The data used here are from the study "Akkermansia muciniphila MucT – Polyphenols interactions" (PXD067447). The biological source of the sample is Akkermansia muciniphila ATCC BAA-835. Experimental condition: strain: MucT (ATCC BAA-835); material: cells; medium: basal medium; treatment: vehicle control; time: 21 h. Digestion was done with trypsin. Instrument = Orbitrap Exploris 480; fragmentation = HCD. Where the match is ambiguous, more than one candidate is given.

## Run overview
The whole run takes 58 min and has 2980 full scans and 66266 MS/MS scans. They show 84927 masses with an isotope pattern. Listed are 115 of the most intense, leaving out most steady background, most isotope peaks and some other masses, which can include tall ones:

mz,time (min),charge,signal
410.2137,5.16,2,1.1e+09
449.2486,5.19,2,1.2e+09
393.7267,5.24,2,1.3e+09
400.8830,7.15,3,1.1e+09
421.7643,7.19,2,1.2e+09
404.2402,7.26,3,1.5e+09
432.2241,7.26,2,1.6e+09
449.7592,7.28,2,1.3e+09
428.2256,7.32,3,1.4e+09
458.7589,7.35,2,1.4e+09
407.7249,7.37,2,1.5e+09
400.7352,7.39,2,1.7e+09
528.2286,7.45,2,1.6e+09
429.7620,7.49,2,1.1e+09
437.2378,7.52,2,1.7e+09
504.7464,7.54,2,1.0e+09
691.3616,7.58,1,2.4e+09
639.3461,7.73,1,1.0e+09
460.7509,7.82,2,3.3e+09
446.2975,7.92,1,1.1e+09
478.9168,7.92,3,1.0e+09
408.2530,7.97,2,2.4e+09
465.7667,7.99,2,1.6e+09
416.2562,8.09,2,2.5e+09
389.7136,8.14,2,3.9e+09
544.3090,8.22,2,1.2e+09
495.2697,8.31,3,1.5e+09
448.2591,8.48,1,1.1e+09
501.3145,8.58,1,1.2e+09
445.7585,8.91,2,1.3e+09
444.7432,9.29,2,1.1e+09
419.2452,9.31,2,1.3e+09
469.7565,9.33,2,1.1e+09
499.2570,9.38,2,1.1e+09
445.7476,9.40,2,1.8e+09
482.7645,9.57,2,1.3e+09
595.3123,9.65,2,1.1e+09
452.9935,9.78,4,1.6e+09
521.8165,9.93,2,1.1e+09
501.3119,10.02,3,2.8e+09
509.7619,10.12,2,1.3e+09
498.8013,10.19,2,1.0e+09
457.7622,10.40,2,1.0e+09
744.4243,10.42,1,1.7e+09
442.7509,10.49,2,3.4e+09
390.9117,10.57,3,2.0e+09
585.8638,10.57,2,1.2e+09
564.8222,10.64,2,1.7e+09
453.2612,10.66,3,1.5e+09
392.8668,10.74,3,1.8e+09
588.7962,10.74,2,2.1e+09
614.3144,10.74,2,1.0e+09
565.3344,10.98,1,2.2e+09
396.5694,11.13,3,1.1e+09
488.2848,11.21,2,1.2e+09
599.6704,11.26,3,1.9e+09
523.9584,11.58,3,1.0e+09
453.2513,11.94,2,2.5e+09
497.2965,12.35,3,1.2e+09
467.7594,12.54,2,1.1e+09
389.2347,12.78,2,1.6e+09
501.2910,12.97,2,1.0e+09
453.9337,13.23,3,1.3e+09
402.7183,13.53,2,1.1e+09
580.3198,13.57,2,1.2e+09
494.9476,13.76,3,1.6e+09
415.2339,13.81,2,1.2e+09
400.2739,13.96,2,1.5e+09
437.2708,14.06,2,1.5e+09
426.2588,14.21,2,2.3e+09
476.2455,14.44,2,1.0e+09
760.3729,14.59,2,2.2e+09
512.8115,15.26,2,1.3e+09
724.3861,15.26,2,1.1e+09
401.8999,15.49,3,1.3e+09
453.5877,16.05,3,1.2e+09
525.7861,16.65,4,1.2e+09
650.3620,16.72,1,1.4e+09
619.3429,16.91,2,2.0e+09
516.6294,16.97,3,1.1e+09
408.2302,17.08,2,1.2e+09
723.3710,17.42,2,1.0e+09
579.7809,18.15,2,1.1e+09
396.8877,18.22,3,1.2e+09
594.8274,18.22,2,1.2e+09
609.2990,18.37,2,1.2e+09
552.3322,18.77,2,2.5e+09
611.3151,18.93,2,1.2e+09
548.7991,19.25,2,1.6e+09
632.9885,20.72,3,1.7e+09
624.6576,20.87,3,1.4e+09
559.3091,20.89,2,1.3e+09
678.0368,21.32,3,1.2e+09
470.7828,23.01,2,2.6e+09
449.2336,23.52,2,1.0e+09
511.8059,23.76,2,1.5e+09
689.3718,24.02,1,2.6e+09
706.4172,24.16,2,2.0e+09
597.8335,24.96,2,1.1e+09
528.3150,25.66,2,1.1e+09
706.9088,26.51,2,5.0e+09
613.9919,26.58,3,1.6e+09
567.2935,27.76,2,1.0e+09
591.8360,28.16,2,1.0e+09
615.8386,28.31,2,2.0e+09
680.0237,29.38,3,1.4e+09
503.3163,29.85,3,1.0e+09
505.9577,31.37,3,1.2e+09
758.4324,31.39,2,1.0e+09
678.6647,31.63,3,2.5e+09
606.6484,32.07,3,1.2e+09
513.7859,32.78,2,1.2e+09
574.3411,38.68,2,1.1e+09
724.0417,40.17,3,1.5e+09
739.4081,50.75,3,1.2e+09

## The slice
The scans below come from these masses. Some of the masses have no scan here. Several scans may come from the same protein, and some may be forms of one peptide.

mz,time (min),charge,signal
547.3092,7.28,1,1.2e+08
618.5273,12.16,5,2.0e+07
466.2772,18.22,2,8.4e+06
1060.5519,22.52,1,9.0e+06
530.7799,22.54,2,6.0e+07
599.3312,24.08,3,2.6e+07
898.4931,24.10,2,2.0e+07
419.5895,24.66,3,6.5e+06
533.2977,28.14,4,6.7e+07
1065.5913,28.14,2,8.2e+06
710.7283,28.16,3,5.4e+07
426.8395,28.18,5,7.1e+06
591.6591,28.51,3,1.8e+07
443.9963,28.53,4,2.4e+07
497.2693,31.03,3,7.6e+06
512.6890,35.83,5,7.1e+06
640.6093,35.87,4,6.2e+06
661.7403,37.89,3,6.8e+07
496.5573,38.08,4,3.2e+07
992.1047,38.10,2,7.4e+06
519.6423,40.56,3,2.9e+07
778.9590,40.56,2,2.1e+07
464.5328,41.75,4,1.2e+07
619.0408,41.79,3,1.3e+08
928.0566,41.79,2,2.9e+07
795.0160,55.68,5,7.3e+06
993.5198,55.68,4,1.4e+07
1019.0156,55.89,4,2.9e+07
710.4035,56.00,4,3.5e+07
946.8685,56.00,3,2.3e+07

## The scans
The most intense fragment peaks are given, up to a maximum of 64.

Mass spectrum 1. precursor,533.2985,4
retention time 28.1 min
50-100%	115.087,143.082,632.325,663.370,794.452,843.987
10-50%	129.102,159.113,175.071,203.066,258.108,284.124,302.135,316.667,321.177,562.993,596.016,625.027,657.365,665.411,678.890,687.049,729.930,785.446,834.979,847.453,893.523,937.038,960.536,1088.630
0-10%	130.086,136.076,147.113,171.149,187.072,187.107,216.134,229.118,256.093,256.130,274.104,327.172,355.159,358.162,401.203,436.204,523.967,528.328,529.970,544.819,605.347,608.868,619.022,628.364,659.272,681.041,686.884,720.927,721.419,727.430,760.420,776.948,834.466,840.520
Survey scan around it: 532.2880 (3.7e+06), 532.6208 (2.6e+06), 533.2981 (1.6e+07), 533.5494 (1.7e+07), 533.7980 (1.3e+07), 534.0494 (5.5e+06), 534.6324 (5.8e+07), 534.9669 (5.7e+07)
Ranking:
- AADSVVEELKKISKPVDSSK, almost certain
Assigned peaks: 115.09 [a2]; 129.10 [y1-18]; 130.09 [y1-17]; 143.08 [b2]; 147.11 [y1]; 159.11 [internal-SV-28]; 175.07 [internal-SS]; 187.07 [internal-AD]; 187.11 [internal-SV]; 203.07 [internal-DS]; 216.13 [y2-18]; 229.12 [internal-VE]; 256.09 [internal-ADS-18]; 258.11 [b3]; 274.10 [internal-ADS]; 284.12 [internal-DSV-18]; 302.14 [internal-DSV]; 316.67 [y6(2+)]; 321.18 [y3]; 358.16 [internal-VEE]; 401.20 [internal-DSVV]; 436.20 [y4]; 529.97 [y14(3+)]; 544.82 [y10(2+)]; 562.99 [y15(3+)]; 596.02 [y16(3+)]; 608.87 [y11(2+)]; 625.03 [y17(3+)]; 632.33 [y6]; 663.37 [y18(3+)]; 665.41 [y12(2+)]; 687.05 [y19(3+)]; 720.93 [y13-18(2+)]; 721.42 [y13-17(2+)]; 729.93 [y13(2+)]; 760.42 [y7]; 785.45 [y14-18(2+)]; 794.45 [y14(2+)]; 834.98 [y15-18(2+)]; 843.99 [y15(2+)]; 847.45 [y8]; 893.52 [y16(2+)]; 937.04 [y17(2+)]; 960.54 [y9]; 1088.63 [y10]

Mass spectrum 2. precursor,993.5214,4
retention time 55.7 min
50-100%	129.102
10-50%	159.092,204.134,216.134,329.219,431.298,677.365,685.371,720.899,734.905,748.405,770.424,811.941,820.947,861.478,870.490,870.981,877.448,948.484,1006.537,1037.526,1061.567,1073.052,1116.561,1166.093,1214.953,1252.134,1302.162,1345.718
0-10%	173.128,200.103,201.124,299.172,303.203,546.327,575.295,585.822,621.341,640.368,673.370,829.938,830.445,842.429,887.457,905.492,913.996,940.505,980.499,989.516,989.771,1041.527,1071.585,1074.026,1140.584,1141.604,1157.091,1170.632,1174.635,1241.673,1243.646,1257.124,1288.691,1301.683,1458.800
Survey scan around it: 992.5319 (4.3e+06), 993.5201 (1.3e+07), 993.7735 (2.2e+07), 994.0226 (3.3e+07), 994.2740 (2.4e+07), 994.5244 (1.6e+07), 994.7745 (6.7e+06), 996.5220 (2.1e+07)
Ranking:
- ISKPVDSSKEVAQVATVSANWDAEIGNIIAEAMDKVGK, almost certain
Assigned peaks: 129.10 [y1-18]; 159.09 [imm(W)]; 173.13 [a2]; 200.10 [internal-AQ]; 201.12 [b2]; 204.13 [y2]; 216.13 [internal-SK]; 299.17 [internal-VAQ]; 303.20 [y3]; 329.22 [b3]; 431.30 [y4]; 546.33 [y5]; 585.82 [b11(2+)]; 621.34 [b12(2+)]; 640.37 [b6]; 677.37 [y6]; 685.37 [b13(2+)]; 720.90 [y14-18(2+)]; 734.91 [b14(2+)]; 748.41 [y7]; 770.42 [b15(2+)]; 811.94 [b16-18(2+)]; 820.95 [b16(2+)]; 829.94 [y16(2+)]; 830.45 [y16(2+) M+1]; 861.48 [b17-18(2+)]; 870.49 [b17(2+)]; 877.45 [y8]; 887.46 [y17(2+)]; 905.49 [b18-17(2+)]; 914.00 [b18(2+)]; 940.51 [b19-18(2+)]; 948.48 [y9]; 980.50 [y18(2+)]; 1006.54 [b20(2+)]; 1037.53 [y19(2+)]; 1061.57 [y10]; 1116.56 [y21(2+)]; 1157.09 [b22(2+)]; 1166.09 [y22(2+)]; 1170.63 [b11]; 1214.95 [y35(3+)]; 1241.67 [b12]; 1252.13 [y24(2+)]; 1257.12 [b24(2+)]; 1288.69 [y12]; 1345.72 [y13]; 1458.80 [y14]

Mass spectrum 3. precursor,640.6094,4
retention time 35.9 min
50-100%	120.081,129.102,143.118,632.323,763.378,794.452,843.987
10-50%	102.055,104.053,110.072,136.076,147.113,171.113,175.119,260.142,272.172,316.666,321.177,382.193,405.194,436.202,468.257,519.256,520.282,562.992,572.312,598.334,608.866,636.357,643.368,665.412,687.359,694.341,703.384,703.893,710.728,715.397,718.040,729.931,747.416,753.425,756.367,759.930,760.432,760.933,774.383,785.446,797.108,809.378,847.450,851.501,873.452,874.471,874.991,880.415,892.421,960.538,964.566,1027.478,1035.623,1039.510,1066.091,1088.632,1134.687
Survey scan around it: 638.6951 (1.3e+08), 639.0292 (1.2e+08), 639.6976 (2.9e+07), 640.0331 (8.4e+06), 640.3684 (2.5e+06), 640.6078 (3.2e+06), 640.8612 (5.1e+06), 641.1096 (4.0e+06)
Compared with scan 1, the neutral mass is about 429.24 Da heavier. Shared peaks include scan 1's y9, y10, y11(2+), y12(2+), y13(2+), y14(2+), y15(2+) and y15(3+).
Ranking:
- GIMKAADSVVEELKKISKPVDSSK, almost certain
Assigned peaks: 102.06 [imm(E)]; 104.05 [imm(M)]; 129.10 [y1-18]; 143.12 [a2]; 147.11 [y1]; 171.11 [b2]; 260.14 [internal-MK]; 316.67 [y6(2+)]; 321.18 [y3]; 436.20 [y4]; 562.99 [y15(3+)]; 608.87 [y11(2+)]; 632.32 [y6]; 636.36 [p-17(4+)]; 643.37 [b18(3+)]; 665.41 [y12(2+)]; 710.73 [y20(3+)]; 729.93 [y13(2+)]; 753.43 [y21(3+)]; 756.37 [b8-18]; 774.38 [b8]; 785.45 [y14-18(2+)]; 794.45 [y14(2+)]; 797.11 [y22(3+)]; 843.99 [y15(2+)]; 847.45 [y8]; 873.45 [b9]; 960.54 [y9]; 1088.63 [y10]

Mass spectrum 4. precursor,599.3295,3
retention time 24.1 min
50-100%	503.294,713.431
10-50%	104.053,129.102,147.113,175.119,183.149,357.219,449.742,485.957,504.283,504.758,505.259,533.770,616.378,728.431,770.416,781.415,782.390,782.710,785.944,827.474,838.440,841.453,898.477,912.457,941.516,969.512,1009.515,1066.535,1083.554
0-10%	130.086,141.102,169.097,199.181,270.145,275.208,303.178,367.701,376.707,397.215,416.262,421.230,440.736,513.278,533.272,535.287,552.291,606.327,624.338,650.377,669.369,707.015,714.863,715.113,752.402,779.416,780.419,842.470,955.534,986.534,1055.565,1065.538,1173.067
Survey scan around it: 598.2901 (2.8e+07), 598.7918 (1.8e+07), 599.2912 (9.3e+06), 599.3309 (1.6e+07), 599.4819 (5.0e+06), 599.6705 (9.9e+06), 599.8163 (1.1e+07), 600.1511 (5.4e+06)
Ranking:
- EGLRNVTAGANPISLQR, almost certain
Assigned peaks: 175.12 [y1]; 303.18 [y2]; 357.22 [y6(2+)]; 376.71 [b7-18(2+)]; 416.26 [y3]; 421.23 [b8(2+)]; 440.74 [b9-18(2+)]; 449.74 [b9(2+)]; 503.29 [y4]; 533.27 [b11-18(2+)]; 533.77 [b11-17(2+)]; 552.29 [b5-18]; 616.38 [y5]; 669.37 [b6]; 713.43 [y6]; 752.40 [b7-18]; 770.42 [b7]; 827.47 [y7]; 841.45 [b8]; 898.48 [b9]; 941.52 [a10]; 955.53 [y9]; 969.51 [b10]; 1055.57 [a11]; 1065.54 [b11-18]; 1066.54 [b11-17]; 1083.55 [b11]

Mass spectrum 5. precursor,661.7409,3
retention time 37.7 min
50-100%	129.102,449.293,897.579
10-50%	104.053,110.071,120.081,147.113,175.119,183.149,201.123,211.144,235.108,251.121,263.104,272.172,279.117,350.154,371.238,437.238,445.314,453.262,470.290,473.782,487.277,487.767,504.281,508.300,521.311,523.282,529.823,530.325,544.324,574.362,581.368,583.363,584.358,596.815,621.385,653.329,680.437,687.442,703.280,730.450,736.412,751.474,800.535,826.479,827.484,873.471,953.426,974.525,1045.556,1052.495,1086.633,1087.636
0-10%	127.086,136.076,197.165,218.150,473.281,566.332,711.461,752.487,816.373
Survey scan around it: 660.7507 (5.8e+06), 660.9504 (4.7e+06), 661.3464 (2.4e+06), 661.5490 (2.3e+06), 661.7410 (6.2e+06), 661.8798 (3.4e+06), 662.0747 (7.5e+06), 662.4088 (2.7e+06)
Ranking:
- KINNLKDFLPLLEKVAK, almost certain
Assigned peaks: 120.08 [imm(F)]; 129.10 [y1-18]; 147.11 [y1]; 201.12 [y2-17]; 218.15 [y2]; 445.31 [y4]; 449.29 [y8(2+)]; 487.28 [b8(2+)]; 504.28 [internal-LKDF]; 566.33 [b5-17]; 574.36 [y5]; 581.37 [internal-PLLEK]; 583.36 [b5]; 680.44 [internal-PLLEKV]; 687.44 [y6]; 826.48 [b7]; 827.48 [b7 M+1]; 897.58 [y8]; 1086.63 [b9]; 1087.64 [b9 M+1]

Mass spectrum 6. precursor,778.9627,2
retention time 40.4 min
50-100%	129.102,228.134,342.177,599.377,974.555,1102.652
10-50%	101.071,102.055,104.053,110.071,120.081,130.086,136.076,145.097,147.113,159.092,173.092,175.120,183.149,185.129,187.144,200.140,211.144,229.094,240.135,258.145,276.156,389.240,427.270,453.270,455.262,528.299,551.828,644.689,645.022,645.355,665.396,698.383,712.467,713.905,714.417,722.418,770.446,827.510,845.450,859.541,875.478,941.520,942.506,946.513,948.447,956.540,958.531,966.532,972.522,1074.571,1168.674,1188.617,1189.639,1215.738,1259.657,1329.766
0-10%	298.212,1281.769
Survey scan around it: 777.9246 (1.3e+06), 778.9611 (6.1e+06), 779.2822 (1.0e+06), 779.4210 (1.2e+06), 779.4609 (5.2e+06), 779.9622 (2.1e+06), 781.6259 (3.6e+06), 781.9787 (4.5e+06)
Ranking:
- INNLKDFLPLLEK, highly likely
Assigned peaks: 102.06 [imm(E)]; 120.08 [imm(F)]; 129.10 [y1-18]; 130.09 [y1-17]; 147.11 [y1]; 183.15 [internal-LP-28]; 200.14 [a2]; 211.14 [internal-LP]; 228.13 [b2]; 229.09 [internal-NN]; 258.15 [y2-18]; 276.16 [y2]; 342.18 [b3]; 389.24 [y3]; 427.27 [a4]; 453.27 [internal-PLLE]; 455.26 [b4]; 528.30 [b9(2+)]; 551.83 [y9(2+)]; 599.38 [y5]; 665.40 [y11(2+)]; 698.38 [b6]; 712.47 [y6]; 713.91 [y12-17(2+)]; 722.42 [y12(2+)]; 770.45 [p-17(2+)]; 845.45 [b7]; 956.54 [y8-18]; 958.53 [b8]; 974.56 [y8]; 1102.65 [y9]; 1168.67 [b10]; 1215.74 [y10]; 1281.77 [b11]

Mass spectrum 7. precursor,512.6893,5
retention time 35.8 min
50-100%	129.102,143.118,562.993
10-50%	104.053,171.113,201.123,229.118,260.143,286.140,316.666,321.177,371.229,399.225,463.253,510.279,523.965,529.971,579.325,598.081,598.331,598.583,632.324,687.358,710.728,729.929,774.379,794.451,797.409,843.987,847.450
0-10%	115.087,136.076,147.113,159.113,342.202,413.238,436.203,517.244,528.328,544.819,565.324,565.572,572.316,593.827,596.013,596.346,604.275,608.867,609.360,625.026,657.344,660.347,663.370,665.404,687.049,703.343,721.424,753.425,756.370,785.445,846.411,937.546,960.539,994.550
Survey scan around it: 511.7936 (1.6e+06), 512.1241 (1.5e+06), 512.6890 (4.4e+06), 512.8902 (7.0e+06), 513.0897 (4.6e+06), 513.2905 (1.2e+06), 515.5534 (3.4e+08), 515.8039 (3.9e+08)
The same neutral mass as scan 3, in a different charge state and at about the same time. Recurring here: scan 3's y11(2+), y12(2+), y13(2+), y14(2+), y15(2+), y15(3+), y20(3+) and y21(3+).
Ranking:
- GIMKAADSVVEELKKISKPVDSSK, almost certain
Assigned peaks: 104.05 [imm(M)]; 129.10 [y1-18]; 143.12 [a2]; 147.11 [y1]; 171.11 [b2]; 201.12 [internal-IS]; 229.12 [internal-VE]; 260.14 [internal-MK]; 316.67 [y6(2+)]; 321.18 [y3]; 371.23 [internal-ELK]; 436.20 [y4]; 529.97 [y14(3+)]; 544.82 [y10(2+)]; 562.99 [y15(3+)]; 596.01 [y16(3+)]; 596.35 [y16(3+) M+1]; 608.87 [y11(2+)]; 625.03 [y17(3+)]; 632.32 [y6]; 663.37 [y18(3+)]; 665.40 [y12(2+)]; 687.05 [y19(3+)]; 710.73 [y20(3+)]; 729.93 [y13(2+)]; 753.43 [y21(3+)]; 756.37 [b8-18]; 774.38 [b8]; 785.45 [y14-18(2+)]; 794.45 [y14(2+)]; 843.99 [y15(2+)]; 847.45 [y8]; 960.54 [y9]; 994.55 [y18(2+)]

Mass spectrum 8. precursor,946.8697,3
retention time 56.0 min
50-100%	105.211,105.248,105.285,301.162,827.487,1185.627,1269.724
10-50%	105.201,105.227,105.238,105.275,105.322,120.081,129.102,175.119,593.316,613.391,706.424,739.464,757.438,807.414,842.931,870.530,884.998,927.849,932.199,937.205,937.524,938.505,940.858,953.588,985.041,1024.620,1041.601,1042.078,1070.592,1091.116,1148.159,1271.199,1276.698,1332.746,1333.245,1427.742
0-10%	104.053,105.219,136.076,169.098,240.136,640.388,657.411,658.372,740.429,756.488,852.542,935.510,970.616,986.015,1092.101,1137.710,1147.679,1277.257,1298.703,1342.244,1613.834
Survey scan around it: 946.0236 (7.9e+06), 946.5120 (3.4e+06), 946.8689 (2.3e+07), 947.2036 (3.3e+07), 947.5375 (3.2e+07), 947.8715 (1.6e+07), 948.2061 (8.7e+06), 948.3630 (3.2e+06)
Ranking:
- SGRPFLVIAEDIEGEALATLVVNRLR, almost certain
Assigned peaks: 120.08 [imm(F)]; 175.12 [y1]; 301.16 [b3]; 593.32 [b11(2+)]; 613.39 [y11(2+)]; 640.39 [y5-17]; 657.41 [y5]; 658.37 [b6]; 706.42 [y13(2+)]; 739.46 [y6-17]; 756.49 [y6]; 757.44 [b7]; 807.41 [b15(2+)]; 827.49 [y15(2+)]; 842.93 [b16(2+)]; 852.54 [y7-17]; 870.53 [b8]; 885.00 [y16(2+)]; 940.86 [p-18(3+)]; 953.59 [y8-17]; 970.62 [y8]; 985.04 [y18(2+)]; 1024.62 [y9-17]; 1070.59 [b10]; 1091.12 [y20(2+)]; 1137.71 [y10-17]; 1185.63 [b11]; 1269.72 [y23(2+)]; 1298.70 [b12]; 1332.75 [b25(2+)]; 1333.25 [b25(2+) M+1]; 1427.74 [b13]; 1613.83 [b15]

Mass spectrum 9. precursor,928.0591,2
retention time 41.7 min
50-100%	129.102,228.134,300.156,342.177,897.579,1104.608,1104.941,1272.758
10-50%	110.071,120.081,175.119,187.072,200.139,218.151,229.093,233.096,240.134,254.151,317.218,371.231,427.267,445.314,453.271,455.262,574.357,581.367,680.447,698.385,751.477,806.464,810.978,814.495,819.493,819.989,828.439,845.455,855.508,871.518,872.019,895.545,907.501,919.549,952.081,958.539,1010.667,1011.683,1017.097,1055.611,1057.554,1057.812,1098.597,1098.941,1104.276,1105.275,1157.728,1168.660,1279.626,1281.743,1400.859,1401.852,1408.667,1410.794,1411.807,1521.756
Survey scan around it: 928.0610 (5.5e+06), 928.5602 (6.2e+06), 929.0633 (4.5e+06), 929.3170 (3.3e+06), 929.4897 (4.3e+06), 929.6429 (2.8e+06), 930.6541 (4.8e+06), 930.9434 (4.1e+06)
Against scan 5, the neutral mass is about 128.10 Da lighter. The peaks in common include scan 5's y2, y4, y5 and y8. Moved by the same mass: that scan's b5 to 455.26 (b4 here), b7 to 698.39 (b6 here), b9 to 958.54 (b8 here).
Ranking:
- INNLKDFLPLLEKVAK, almost certain
Assigned peaks: 120.08 [imm(F)]; 129.10 [y1-18]; 200.14 [a2]; 218.15 [y2]; 228.13 [b2]; 229.09 [internal-NN]; 317.22 [y3]; 342.18 [b3]; 371.23 [internal-LEK]; 427.27 [a4]; 445.31 [y4]; 453.27 [internal-PLLE]; 455.26 [b4]; 574.36 [y5]; 581.37 [internal-PLLEK]; 698.39 [b6]; 810.98 [b14-17(2+)]; 814.50 [y14(2+)]; 819.49 [b14(2+)]; 819.99 [b14(2+) M+1]; 845.46 [b7]; 871.52 [y15(2+)]; 872.02 [y15(2+) M+1]; 897.58 [y8]; 919.55 [p-17(2+)]; 958.54 [b8]; 1010.67 [y9]; 1157.73 [y10]; 1272.76 [y11]; 1400.86 [y12]; 1401.85 [y12 M+1]; 1410.79 [b12]; 1411.81 [b12 M+1]

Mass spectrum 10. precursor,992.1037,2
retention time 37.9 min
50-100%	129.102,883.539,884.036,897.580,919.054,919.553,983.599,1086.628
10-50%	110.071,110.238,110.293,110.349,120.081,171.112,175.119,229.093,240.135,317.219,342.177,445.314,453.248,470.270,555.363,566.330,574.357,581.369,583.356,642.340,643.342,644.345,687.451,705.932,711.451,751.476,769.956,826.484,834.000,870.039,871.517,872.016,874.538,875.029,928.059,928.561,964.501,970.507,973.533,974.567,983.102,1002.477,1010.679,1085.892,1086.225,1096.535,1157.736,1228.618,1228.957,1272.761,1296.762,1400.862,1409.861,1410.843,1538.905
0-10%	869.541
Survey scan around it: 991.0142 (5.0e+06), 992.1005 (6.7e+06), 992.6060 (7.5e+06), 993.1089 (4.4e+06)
Same neutral mass as scan 5, at another charge and at about the same time. Shared peaks include that scan's b5, b7, b9, y4, y5, y6 and y8.
Ranking:
- KINNLKDFLPLLEKVAK, almost certain
Assigned peaks: 120.08 [imm(F)]; 129.10 [y1-18]; 171.11 [internal-VA]; 229.09 [internal-NN]; 317.22 [y3]; 342.18 [internal-INN]; 445.31 [y4]; 453.25 [b4-17]; 470.27 [b4]; 555.36 [a5]; 566.33 [b5-17]; 574.36 [y5]; 581.37 [internal-PLLEK]; 583.36 [b5]; 687.45 [y6]; 711.45 [b6]; 769.96 [b13(2+)]; 826.48 [b7]; 834.00 [b14(2+)]; 871.52 [y15(2+)]; 872.02 [y15(2+) M+1]; 874.54 [b15-18(2+)]; 875.03 [b15-17(2+)]; 883.54 [b15(2+)]; 884.04 [b15(2+) M+1]; 897.58 [y8]; 919.05 [b16(2+)]; 919.55 [y16-17(2+)]; 928.06 [y16(2+)]; 928.56 [y16(2+) M+1]; 973.53 [b8]; 983.10 [p-18(2+)]; 983.60 [p-17(2+)]; 1010.68 [y9]; 1086.63 [b9]; 1157.74 [y10]; 1272.76 [y11]; 1296.76 [b11]; 1400.86 [y12]; 1409.86 [b12]; 1538.91 [b13]

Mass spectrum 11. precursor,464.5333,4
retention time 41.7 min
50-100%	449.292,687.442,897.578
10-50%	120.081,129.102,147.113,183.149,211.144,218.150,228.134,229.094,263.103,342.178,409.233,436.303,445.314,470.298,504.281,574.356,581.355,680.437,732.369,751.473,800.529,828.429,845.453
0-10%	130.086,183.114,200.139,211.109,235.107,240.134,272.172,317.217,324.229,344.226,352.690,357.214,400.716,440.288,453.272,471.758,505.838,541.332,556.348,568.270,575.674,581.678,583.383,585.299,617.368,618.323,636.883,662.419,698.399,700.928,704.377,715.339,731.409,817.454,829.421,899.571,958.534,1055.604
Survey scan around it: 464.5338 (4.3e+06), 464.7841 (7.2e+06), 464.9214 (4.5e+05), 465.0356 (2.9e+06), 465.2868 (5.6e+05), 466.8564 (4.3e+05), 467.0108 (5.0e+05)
The same neutral mass as scan 9, in a different charge state and at about the same time. The peaks in common include scan 9's b3, b7, b8, y2, y3, y4, y5 and y8.
Ranking:
- INNLKDFLPLLEKVAK, almost certain
Assigned peaks: 120.08 [imm(F)]; 129.10 [y1-18]; 130.09 [y1-17]; 147.11 [y1]; 183.15 [internal-LP-28]; 200.14 [a2]; 211.11 [b2-17]; 211.14 [internal-LP]; 218.15 [y2]; 228.13 [b2]; 229.09 [internal-NN]; 235.11 [internal-DF-28]; 263.10 [internal-DF]; 317.22 [y3]; 324.23 [internal-LPL]; 342.18 [b3]; 344.23 [y6(2+)]; 357.21 [internal-LKD]; 440.29 [y8-18(2+)]; 445.31 [y4]; 449.29 [y8(2+)]; 453.27 [internal-PLLE]; 470.30 [internal-LEKV]; 504.28 [internal-LKDF]; 505.84 [y9(2+)]; 556.35 [y5-18]; 574.36 [y5]; 636.88 [y11(2+)]; 680.44 [internal-PLLEKV]; 687.44 [y6]; 700.93 [y12(2+)]; 800.53 [y7]; 817.45 [a7]; 828.43 [b7-17]; 845.45 [b7]; 897.58 [y8]; 958.53 [b8]

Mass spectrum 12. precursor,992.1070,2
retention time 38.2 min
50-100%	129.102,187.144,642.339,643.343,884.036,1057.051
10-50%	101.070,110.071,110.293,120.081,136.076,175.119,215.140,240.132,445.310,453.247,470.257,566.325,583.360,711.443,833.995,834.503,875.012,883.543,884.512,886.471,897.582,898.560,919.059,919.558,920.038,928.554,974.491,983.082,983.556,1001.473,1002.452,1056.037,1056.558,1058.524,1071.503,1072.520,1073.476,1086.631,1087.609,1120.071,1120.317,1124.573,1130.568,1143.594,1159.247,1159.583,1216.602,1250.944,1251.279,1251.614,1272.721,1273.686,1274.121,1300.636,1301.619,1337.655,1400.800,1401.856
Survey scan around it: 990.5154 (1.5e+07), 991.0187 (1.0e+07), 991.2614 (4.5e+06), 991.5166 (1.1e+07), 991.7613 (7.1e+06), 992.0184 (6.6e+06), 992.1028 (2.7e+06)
The same neutral mass as scan 5, at another charge and at about the same time. The peaks in common include scan 5's b5, b9, y4 and y8.
Ranking:
- KINNLKDFLPLLEKVAK, highly likely
Assigned peaks: 120.08 [imm(F)]; 129.10 [y1-18]; 445.31 [y4]; 453.25 [b4-17]; 566.33 [b5-17]; 583.36 [b5]; 711.44 [b6]; 834.00 [b14(2+)]; 834.50 [b14(2+) M+1]; 875.01 [b15-17(2+)]; 883.54 [b15(2+)]; 897.58 [y8]; 919.06 [b16(2+)]; 919.56 [y16-17(2+)]; 983.08 [p-18(2+)]; 1086.63 [b9]

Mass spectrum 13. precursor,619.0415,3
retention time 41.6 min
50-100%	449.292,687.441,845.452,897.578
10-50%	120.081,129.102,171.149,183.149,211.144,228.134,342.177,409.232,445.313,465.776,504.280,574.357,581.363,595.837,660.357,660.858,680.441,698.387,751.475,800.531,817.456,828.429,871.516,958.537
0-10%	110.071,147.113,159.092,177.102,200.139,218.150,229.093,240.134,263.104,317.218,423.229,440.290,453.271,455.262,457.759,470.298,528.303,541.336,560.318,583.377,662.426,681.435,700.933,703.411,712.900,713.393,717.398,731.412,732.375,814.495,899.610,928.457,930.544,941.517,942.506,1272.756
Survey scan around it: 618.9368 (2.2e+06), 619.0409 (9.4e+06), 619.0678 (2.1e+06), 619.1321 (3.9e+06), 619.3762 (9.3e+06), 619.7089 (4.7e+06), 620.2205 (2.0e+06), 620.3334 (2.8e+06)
The same neutral mass as scan 9, in a different charge state and at about the same time. The peaks in common include that scan's y2, y3, y4, y5, y8, y11, y14(2+) and y15(2+).
Ranking:
- INNLKDFLPLLEKVAK, almost certain
Assigned peaks: 120.08 [imm(F)]; 129.10 [y1-18]; 147.11 [y1]; 183.15 [internal-LP-28]; 200.14 [a2]; 211.14 [internal-LP]; 218.15 [y2]; 228.13 [b2]; 229.09 [internal-NN]; 263.10 [internal-DF]; 317.22 [y3]; 342.18 [b3]; 423.23 [b7(2+)]; 440.29 [y8-18(2+)]; 445.31 [y4]; 449.29 [y8(2+)]; 453.27 [internal-PLLE]; 455.26 [b4]; 470.30 [internal-LEKV]; 504.28 [internal-LKDF]; 528.30 [b9(2+)]; 574.36 [y5]; 581.36 [internal-PLLEK]; 687.44 [y6]; 698.39 [b6]; 700.93 [y12(2+)]; 800.53 [y7]; 814.50 [y14(2+)]; 817.46 [a7]; 828.43 [b7-17]; 845.45 [b7]; 871.52 [y15(2+)]; 897.58 [y8]; 930.54 [a8]; 941.52 [b8-17]; 958.54 [b8]; 1272.76 [y11]

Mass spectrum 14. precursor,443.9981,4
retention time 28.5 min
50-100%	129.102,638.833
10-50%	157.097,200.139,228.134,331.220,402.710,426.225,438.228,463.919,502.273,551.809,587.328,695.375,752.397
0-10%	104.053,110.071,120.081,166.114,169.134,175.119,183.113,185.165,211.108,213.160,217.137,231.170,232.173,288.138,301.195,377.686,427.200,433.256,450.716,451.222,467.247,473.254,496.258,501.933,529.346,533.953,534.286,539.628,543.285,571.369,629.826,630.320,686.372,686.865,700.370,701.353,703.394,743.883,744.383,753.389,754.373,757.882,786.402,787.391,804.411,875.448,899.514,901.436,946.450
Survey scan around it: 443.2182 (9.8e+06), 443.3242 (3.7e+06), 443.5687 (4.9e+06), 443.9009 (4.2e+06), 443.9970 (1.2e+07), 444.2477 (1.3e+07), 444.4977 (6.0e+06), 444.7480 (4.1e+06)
Ranking:
- GVLNICAVKAPGFGDRR, almost certain
Assigned peaks: 120.08 [imm(F)]; 129.10 [a2]; 157.10 [b2]; 166.11 [y2(2+)]; 175.12 [y1]; 185.17 [internal-VL-28]; 200.14 [internal-KA]; 213.16 [internal-VL]; 228.13 [internal-LN]; 288.14 [internal-ICA]; 331.22 [y2]; 402.71 [y7(2+)]; 426.23 [y12(3+)]; 438.23 [y8(2+)]; 463.92 [y13(3+)]; 501.93 [y14(3+)]; 502.27 [y9(2+)]; 539.63 [y15(3+)]; 551.81 [y10(2+)]; 587.33 [y11(2+)]; 629.83 [y12-18(2+)]; 630.32 [y12-17(2+)]; 638.83 [y12(2+)]; 686.37 [y13-18(2+)]; 686.87 [y13-17(2+)]; 695.38 [y13(2+)]; 743.88 [y14-17(2+)]; 744.38 [y14-17(2+) M+1]; 752.40 [y14(2+)]; 786.40 [y7-18]; 787.39 [y7-17]; 804.41 [y7]; 875.45 [y8]

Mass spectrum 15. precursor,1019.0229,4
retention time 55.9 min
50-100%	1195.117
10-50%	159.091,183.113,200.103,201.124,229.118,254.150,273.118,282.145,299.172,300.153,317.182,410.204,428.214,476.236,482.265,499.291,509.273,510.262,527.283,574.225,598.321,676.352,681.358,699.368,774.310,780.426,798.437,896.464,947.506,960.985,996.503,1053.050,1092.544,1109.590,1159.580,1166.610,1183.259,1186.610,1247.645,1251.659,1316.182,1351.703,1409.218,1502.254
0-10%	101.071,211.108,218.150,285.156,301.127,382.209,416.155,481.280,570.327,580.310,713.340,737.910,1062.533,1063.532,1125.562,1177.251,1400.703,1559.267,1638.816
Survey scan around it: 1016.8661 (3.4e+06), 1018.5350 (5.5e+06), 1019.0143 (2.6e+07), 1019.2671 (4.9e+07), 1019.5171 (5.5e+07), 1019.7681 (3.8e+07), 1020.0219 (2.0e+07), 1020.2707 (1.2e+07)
Ranking:
- EVAQVATVSANWDAEIGNIIAEAMDKVGKDGTITVEEAK, highly likely
Assigned peaks: 101.07 [imm(Q)]; 159.09 [imm(W)]; 200.10 [internal-AQ]; 201.12 [a2]; 211.11 [b2-18]; 218.15 [y2]; 229.12 [b2]; 273.12 [internal-SAN]; 282.15 [b3-18]; 285.16 [internal-IGN]; 299.17 [internal-VAQ]; 300.15 [b3]; 410.20 [b4-18]; 416.16 [internal-NWD]; 428.21 [b4]; 476.24 [y4]; 499.29 [a5]; 509.27 [b5-18]; 510.26 [b5-17]; 527.28 [b5]; 570.33 [a6]; 580.31 [b6-18]; 598.32 [b6]; 676.35 [y6]; 681.36 [b7-18]; 699.37 [b7]; 737.91 [y14(2+)]; 780.43 [b8-18]; 798.44 [b8]; 896.46 [y17(2+)]; 947.51 [y9]; 960.99 [y18(2+)]; 996.50 [y19(2+)]; 1053.05 [y20(2+)]; 1062.53 [y10]; 1063.53 [y30(3+)]; 1092.54 [y31(3+)]; 1109.59 [y21(2+)]; 1125.56 [y32(3+)]; 1166.61 [y22(2+)]; 1186.61 [y23-17(2+)]; 1195.12 [y23(2+)]; 1247.65 [y12]; 1251.66 [y24(2+)]; 1316.18 [y25(2+)]; 1351.70 [y26(2+)]; 1400.70 [y27-17(2+)]; 1409.22 [y27(2+)]; 1502.25 [y28(2+)]; 1559.27 [y29(2+)]

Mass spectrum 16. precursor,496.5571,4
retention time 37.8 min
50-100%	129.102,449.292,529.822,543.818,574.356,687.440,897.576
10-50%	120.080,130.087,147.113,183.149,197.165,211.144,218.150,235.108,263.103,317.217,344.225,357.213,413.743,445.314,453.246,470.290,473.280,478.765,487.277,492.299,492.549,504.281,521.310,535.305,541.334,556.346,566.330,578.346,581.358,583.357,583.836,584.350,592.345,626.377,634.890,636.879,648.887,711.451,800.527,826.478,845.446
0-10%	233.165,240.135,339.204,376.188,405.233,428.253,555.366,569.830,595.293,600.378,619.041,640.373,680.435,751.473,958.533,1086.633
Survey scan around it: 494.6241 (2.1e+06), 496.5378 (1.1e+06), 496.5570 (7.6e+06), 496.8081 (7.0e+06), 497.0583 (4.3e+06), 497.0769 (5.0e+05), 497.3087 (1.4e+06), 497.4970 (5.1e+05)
The same neutral mass as scan 12, at another charge and at about the same time. Shared peaks include scan 12's b5, b6, b9, y4 and y8.
Ranking:
- KINNLKDFLPLLEKVAK, almost certain
Assigned peaks: 120.08 [imm(F)]; 129.10 [y1-18]; 130.09 [y1-17]; 147.11 [y1]; 183.15 [internal-LP-28]; 211.14 [internal-LP]; 218.15 [y2]; 235.11 [internal-DF-28]; 263.10 [internal-DF]; 317.22 [y3]; 339.20 [b3-17]; 344.23 [y6(2+)]; 357.21 [internal-LKD]; 376.19 [internal-DFL]; 405.23 [b7-17(2+)]; 413.74 [b7(2+)]; 428.25 [internal-EKVA]; 445.31 [y4]; 449.29 [y8(2+)]; 453.25 [b4-17]; 478.77 [b8-17(2+)]; 487.28 [b8(2+)]; 492.30 [p-17(4+)]; 492.55 [p-17(4+) M+1]; 504.28 [internal-LKDF]; 535.31 [b9-17(2+)]; 543.82 [b9(2+)]; 555.37 [a5]; 556.35 [y5-18]; 566.33 [b5-17]; 574.36 [y5]; 583.36 [b5]; 583.84 [b10-17(2+)]; 592.35 [b10(2+)]; 619.04 [y16(3+)]; 636.88 [y11(2+)]; 640.37 [b11-17(2+)]; 648.89 [b11(2+)]; 680.44 [internal-PLLEKV]; 687.44 [y6]; 711.45 [b6]; 800.53 [y7]; 826.48 [b7]; 897.58 [y8]; 1086.63 [b9]

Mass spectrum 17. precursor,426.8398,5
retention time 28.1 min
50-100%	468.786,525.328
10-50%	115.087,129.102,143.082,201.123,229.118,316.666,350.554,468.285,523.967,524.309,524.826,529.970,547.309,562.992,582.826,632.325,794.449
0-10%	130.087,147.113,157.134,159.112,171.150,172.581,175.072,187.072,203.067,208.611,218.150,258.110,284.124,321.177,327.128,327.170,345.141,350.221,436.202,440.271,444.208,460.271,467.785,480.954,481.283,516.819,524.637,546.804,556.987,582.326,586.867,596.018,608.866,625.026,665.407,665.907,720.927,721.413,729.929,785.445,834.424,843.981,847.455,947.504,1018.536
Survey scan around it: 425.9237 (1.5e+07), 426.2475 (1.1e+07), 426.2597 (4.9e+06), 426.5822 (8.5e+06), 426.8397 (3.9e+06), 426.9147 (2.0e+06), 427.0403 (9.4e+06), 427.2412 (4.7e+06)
The same neutral mass as scan 1, at another charge and at about the same time. Shared peaks include that scan's y12(2+), y13(2+), y14(2+), y14(3+), y15(2+), y15(3+), y16(3+) and y17(3+).
Ranking:
- AADSVVEELKKISKPVDSSK, almost certain
Assigned peaks: 115.09 [a2]; 129.10 [y1-18]; 130.09 [y1-17]; 143.08 [b2]; 147.11 [y1]; 258.11 [b3]; 316.67 [y6(2+)]; 321.18 [y3]; 327.13 [b4-18]; 345.14 [b4]; 436.20 [y4]; 444.21 [b5]; 529.97 [y14(3+)]; 562.99 [y15(3+)]; 596.02 [y16(3+)]; 608.87 [y11(2+)]; 625.03 [y17(3+)]; 632.33 [y6]; 665.41 [y12(2+)]; 665.91 [y12(2+) M+1]; 720.93 [y13-18(2+)]; 721.41 [y13-17(2+)]; 729.93 [y13(2+)]; 785.45 [y14-18(2+)]; 794.45 [y14(2+)]; 843.98 [y15(2+)]; 847.46 [y8]

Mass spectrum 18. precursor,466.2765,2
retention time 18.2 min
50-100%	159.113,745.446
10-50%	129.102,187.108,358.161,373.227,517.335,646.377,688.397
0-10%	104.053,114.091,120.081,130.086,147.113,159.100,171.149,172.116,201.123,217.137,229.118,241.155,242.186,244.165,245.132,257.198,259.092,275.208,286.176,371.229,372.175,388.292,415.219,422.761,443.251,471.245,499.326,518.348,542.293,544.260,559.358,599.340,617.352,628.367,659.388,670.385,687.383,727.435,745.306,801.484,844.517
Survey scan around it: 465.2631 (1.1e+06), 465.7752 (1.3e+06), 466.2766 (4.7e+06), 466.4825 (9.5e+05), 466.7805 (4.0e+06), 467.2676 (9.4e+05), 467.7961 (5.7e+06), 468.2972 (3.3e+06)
Ranking:
- SVVEELKK, almost certain
Assigned peaks: 129.10 [y1-18]; 130.09 [y1-17]; 147.11 [y1]; 159.11 [a2]; 187.11 [b2]; 201.12 [internal-VE-28]; 229.12 [internal-VE]; 242.19 [internal-LK]; 257.20 [y2-18]; 259.09 [internal-EE]; 275.21 [y2]; 286.18 [b3]; 358.16 [internal-VEE]; 371.23 [internal-ELK]; 372.18 [internal-EEL]; 373.23 [y6(2+)]; 388.29 [y3]; 415.22 [b4]; 422.76 [y7(2+)]; 471.25 [internal-VEEL]; 499.33 [y4-18]; 517.34 [y4]; 544.26 [b5]; 628.37 [y5-18]; 646.38 [y5]; 727.44 [y6-18]; 745.45 [y6]; 844.52 [y7]

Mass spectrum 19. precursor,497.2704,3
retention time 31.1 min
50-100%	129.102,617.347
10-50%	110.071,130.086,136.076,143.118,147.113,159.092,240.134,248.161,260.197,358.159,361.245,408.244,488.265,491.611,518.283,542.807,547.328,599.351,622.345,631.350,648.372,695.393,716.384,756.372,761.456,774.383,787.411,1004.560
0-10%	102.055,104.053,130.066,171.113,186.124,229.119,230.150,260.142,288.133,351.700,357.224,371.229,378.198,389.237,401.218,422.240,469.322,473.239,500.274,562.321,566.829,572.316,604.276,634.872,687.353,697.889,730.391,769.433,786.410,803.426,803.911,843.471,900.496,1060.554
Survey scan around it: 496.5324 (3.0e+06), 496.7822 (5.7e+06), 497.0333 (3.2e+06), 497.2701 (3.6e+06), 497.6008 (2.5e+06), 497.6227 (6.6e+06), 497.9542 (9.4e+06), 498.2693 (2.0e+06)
Compared with scan 3, the neutral mass is about 1069.62 Da lighter. The peaks in common include that scan's b2, b8 and y1.
Ranking:
- GIMKAADSVVEELK, almost certain
Assigned peaks: 102.06 [imm(E)]; 104.05 [imm(M)]; 129.10 [y1-18]; 130.09 [y1-17]; 143.12 [a2]; 147.11 [y1]; 171.11 [b2]; 260.20 [y2]; 358.16 [internal-VEE]; 371.23 [y3-18]; 389.24 [y3]; 500.27 [y4-18]; 518.28 [y4]; 572.32 [b6]; 617.35 [y5]; 687.35 [b7]; 756.37 [b8-18]; 774.38 [b8]; 1060.55 [y10]
Apparently also in the isolation window: TKEKGWLTWITK (3+), giving 230.15 [b2]; 248.16 [y2]; 361.25 [y3]; 547.33 [y4]; 648.37 [y5]; 730.39 [b6]; 761.46 [y6]; 843.47 [b7]; 1004.56 [y8]

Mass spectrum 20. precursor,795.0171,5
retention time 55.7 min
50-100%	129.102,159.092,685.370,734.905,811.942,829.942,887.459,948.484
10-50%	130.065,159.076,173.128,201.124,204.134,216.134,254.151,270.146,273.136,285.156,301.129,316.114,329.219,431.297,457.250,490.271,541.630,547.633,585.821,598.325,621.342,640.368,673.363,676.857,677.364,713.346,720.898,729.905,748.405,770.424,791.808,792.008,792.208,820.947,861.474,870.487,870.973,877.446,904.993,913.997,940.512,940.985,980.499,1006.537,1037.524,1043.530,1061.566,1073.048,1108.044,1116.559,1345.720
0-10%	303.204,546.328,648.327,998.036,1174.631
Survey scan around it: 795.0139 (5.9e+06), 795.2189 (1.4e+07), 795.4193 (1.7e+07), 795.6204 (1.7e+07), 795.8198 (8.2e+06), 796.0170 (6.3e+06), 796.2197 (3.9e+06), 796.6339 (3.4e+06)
Same neutral mass as scan 2, in a different charge state and at about the same time. Recurring here: that scan's y9, y10, y13, y16(2+), y17(2+), y18(2+), y19(2+) and y21(2+).
Ranking:
- ISKPVDSSKEVAQVATVSANWDAEIGNIIAEAMDKVGK, almost certain
Assigned peaks: 129.10 [y1-18]; 159.08 [internal-SA]; 159.09 [imm(W)]; 173.13 [a2]; 201.12 [b2]; 204.13 [y2]; 216.13 [internal-SK]; 273.14 [internal-NW-28]; 285.16 [internal-IGN]; 301.13 [internal-NW]; 303.20 [y3]; 316.11 [internal-DAE]; 329.22 [b3]; 431.30 [y4]; 457.25 [b13(3+)]; 490.27 [b14(3+)]; 546.33 [y5]; 547.63 [b16(3+)]; 585.82 [b11(2+)]; 621.34 [b12(2+)]; 640.37 [b6]; 673.36 [y13(2+)]; 676.86 [b13-17(2+)]; 677.36 [y6]; 685.37 [b13(2+)]; 720.90 [y14-18(2+)]; 729.91 [y14(2+)]; 734.91 [b14(2+)]; 748.41 [y7]; 770.42 [b15(2+)]; 811.94 [b16-18(2+)]; 820.95 [b16(2+)]; 829.94 [y16(2+)]; 861.47 [b17-18(2+)]; 870.49 [b17(2+)]; 877.45 [y8]; 887.46 [y17(2+)]; 904.99 [b18-18(2+)]; 914.00 [b18(2+)]; 940.51 [b19-18(2+)]; 948.48 [y9]; 980.50 [y18(2+)]; 1006.54 [b20(2+)]; 1037.52 [y19(2+)]; 1061.57 [y10]; 1073.05 [y20(2+)]; 1108.04 [y21-17(2+)]; 1116.56 [y21(2+)]; 1345.72 [y13]

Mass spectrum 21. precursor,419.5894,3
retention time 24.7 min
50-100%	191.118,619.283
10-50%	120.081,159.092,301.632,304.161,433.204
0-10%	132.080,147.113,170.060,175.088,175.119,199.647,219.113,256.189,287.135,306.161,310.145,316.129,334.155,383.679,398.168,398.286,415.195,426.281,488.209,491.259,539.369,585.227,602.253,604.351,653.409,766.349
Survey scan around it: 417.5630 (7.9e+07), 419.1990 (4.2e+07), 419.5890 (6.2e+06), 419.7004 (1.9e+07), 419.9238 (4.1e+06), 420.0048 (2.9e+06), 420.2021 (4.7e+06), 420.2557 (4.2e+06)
Ranking:
- LRGVLNIC(pam)AVK, less likely
Assigned peaks: 147.11 [y1]; 398.29 [a4]; 426.28 [b4]; 491.26 [y4]; 539.37 [b5]; 604.35 [y5]; 653.41 [b6]

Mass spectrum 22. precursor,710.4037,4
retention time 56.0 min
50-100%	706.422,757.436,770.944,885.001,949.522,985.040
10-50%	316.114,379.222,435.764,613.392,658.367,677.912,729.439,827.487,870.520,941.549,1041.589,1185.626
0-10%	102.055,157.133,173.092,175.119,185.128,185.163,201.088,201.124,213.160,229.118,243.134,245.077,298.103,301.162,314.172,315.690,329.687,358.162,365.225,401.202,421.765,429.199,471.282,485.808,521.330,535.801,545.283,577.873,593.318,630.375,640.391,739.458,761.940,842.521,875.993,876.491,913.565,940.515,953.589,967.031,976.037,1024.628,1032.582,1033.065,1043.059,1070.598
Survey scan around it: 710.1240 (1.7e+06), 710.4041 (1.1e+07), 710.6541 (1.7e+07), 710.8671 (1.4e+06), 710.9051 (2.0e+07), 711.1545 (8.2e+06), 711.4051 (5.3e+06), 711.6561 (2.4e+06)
The same neutral mass as scan 8, in a different charge state and at about the same time. Recurring here: scan 8's b11, b11(2+), y1, y11(2+), y13(2+), y15(2+), y16(2+) and y18(2+).
Ranking:
- SGRPFLVIAEDIEGEALATLVVNRLR, almost certain
Assigned peaks: 102.06 [imm(E)]; 157.13 [internal-IA-28]; 173.09 [internal-AT]; 175.12 [y1]; 185.13 [internal-IA]; 185.16 [internal-LV-28]; 201.09 [internal-AE]; 201.12 [internal-DI-28]; 213.16 [internal-LV]; 229.12 [internal-DI]; 243.13 [internal-IE]; 245.08 [internal-ED]; 298.10 [internal-AED-18]; 301.16 [b3]; 314.17 [internal-IAE]; 316.11 [internal-AED]; 329.69 [b6(2+)]; 358.16 [internal-EDI]; 379.22 [b7(2+)]; 429.20 [internal-IAED]; 435.76 [b8(2+)]; 471.28 [b9(2+)]; 485.81 [y8(2+)]; 521.33 [y9(2+)]; 535.80 [b10(2+)]; 545.28 [b5]; 577.87 [y10(2+)]; 593.32 [b11(2+)]; 613.39 [y11(2+)]; 630.38 [a6]; 640.39 [y5-17]; 658.37 [b6]; 677.91 [y12(2+)]; 706.42 [y13(2+)]; 729.44 [a7]; 739.46 [y6-17]; 757.44 [b7]; 761.94 [y14-18(2+)]; 770.94 [y14(2+)]; 827.49 [y15(2+)]; 842.52 [a8]; 870.52 [b8]; 875.99 [y16-18(2+)]; 876.49 [y16-17(2+)]; 885.00 [y16(2+)]; 913.57 [a9]; 940.52 [y17-18(2+)]; 941.55 [b9]; 949.52 [y17(2+)]; 953.59 [y8-17]; 976.04 [y18-18(2+)]; 985.04 [y18(2+)]; 1024.63 [y9-17]; 1032.58 [y19-18(2+)]; 1041.59 [y19(2+)]; 1070.60 [b10]; 1185.63 [b11]

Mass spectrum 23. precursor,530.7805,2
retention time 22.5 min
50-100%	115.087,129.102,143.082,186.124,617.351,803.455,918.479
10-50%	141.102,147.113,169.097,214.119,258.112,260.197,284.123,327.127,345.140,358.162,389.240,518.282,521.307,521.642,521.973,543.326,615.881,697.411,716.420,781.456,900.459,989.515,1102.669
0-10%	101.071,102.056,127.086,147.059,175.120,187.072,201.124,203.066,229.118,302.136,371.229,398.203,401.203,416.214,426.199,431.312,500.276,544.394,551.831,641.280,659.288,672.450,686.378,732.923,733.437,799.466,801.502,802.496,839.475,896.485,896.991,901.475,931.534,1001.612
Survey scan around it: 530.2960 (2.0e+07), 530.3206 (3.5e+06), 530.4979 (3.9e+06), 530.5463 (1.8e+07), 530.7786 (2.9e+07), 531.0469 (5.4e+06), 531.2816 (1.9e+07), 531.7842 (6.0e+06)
Relative to scan 19, this peptide measures about 429.24 Da lighter. The peaks in common include scan 19's y1, y2, y3, y4 and y5. Shifted by that mass: that scan's b8 to 345.14 (b4 here).
Ranking:
- AADSVVEELK, almost certain
Assigned peaks: 102.06 [imm(E)]; 115.09 [a2]; 129.10 [y1-18]; 143.08 [b2]; 147.11 [y1]; 187.07 [internal-AD]; 201.12 [internal-VE-28]; 203.07 [internal-DS]; 229.12 [internal-VE]; 260.20 [y2]; 284.12 [internal-DSV-18]; 302.14 [internal-DSV]; 327.13 [b4-18]; 345.14 [b4]; 358.16 [internal-VEE]; 371.23 [y3-18]; 389.24 [y3]; 401.20 [internal-DSVV]; 426.20 [b5-18]; 500.28 [y4-18]; 518.28 [y4]; 617.35 [y5]; 716.42 [y6]; 803.46 [y7]; 918.48 [y8]; 989.52 [y9]
Apparently also in the isolation window: NVIDDPAYKTTVEQLKKR (4+), giving 175.12 [y1]; 214.12 [b2]; 431.31 [y3]; 544.39 [y4]; 672.45 [y5]; 1001.61 [y8]

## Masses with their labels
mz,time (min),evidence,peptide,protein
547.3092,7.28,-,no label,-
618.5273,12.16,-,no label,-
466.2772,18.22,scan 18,SVVEELKK,groEL
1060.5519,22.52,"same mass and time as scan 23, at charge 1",AADSVVEELK,groEL
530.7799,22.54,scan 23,AADSVVEELK,groEL
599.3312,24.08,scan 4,EGLRNVTAGANPISLQR,groEL
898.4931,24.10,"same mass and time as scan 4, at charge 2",EGLRNVTAGANPISLQR,groEL
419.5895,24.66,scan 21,LRGVLNIC(pam)AVK (only a guess),"groEL, if the peptide is right"
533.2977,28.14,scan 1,AADSVVEELKKISKPVDSSK,groEL
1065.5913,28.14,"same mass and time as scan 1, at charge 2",AADSVVEELKKISKPVDSSK,groEL
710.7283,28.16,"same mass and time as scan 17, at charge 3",AADSVVEELKKISKPVDSSK,groEL
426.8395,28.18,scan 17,AADSVVEELKKISKPVDSSK,groEL
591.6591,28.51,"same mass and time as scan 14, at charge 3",GVLNICAVKAPGFGDRR,groEL
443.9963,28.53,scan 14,GVLNICAVKAPGFGDRR,groEL
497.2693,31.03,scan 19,GIMKAADSVVEELK,groEL
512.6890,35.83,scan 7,GIMKAADSVVEELKKISKPVDSSK,groEL
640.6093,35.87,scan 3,GIMKAADSVVEELKKISKPVDSSK,groEL
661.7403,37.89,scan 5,KINNLKDFLPLLEKVAK,groEL
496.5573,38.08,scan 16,KINNLKDFLPLLEKVAK,groEL
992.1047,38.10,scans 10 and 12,KINNLKDFLPLLEKVAK,groEL
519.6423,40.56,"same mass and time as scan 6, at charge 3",INNLKDFLPLLEK,groEL
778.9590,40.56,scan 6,INNLKDFLPLLEK,groEL
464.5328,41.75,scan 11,INNLKDFLPLLEKVAK,groEL
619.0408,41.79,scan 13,INNLKDFLPLLEKVAK,groEL
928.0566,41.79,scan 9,INNLKDFLPLLEKVAK,groEL
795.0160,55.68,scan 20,ISKPVDSSKEVAQVATVSANWDAEIGNIIAEAMDKVGK,groEL
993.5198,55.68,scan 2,ISKPVDSSKEVAQVATVSANWDAEIGNIIAEAMDKVGK,groEL
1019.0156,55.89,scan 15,EVAQVATVSANWDAEIGNIIAEAMDKVGKDGTITVEEAK,groEL
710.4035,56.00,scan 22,SGRPFLVIAEDIEGEALATLVVNRLR,groEL
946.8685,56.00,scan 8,SGRPFLVIAEDIEGEALATLVVNRLR,groEL

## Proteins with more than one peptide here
- Scans 1, 2, 3, 4, 5, 6, 7, 8, 9, 10, 11, 12, 13, 14, 15, 16, 17, 18, 19, 20, 22 and 23: 13 peptides of Chaperonin GroEL (groEL, B2UKV8). These scans cover residues 101-180 and 225-284 of its 550 residues. Scan 21 may belong here too.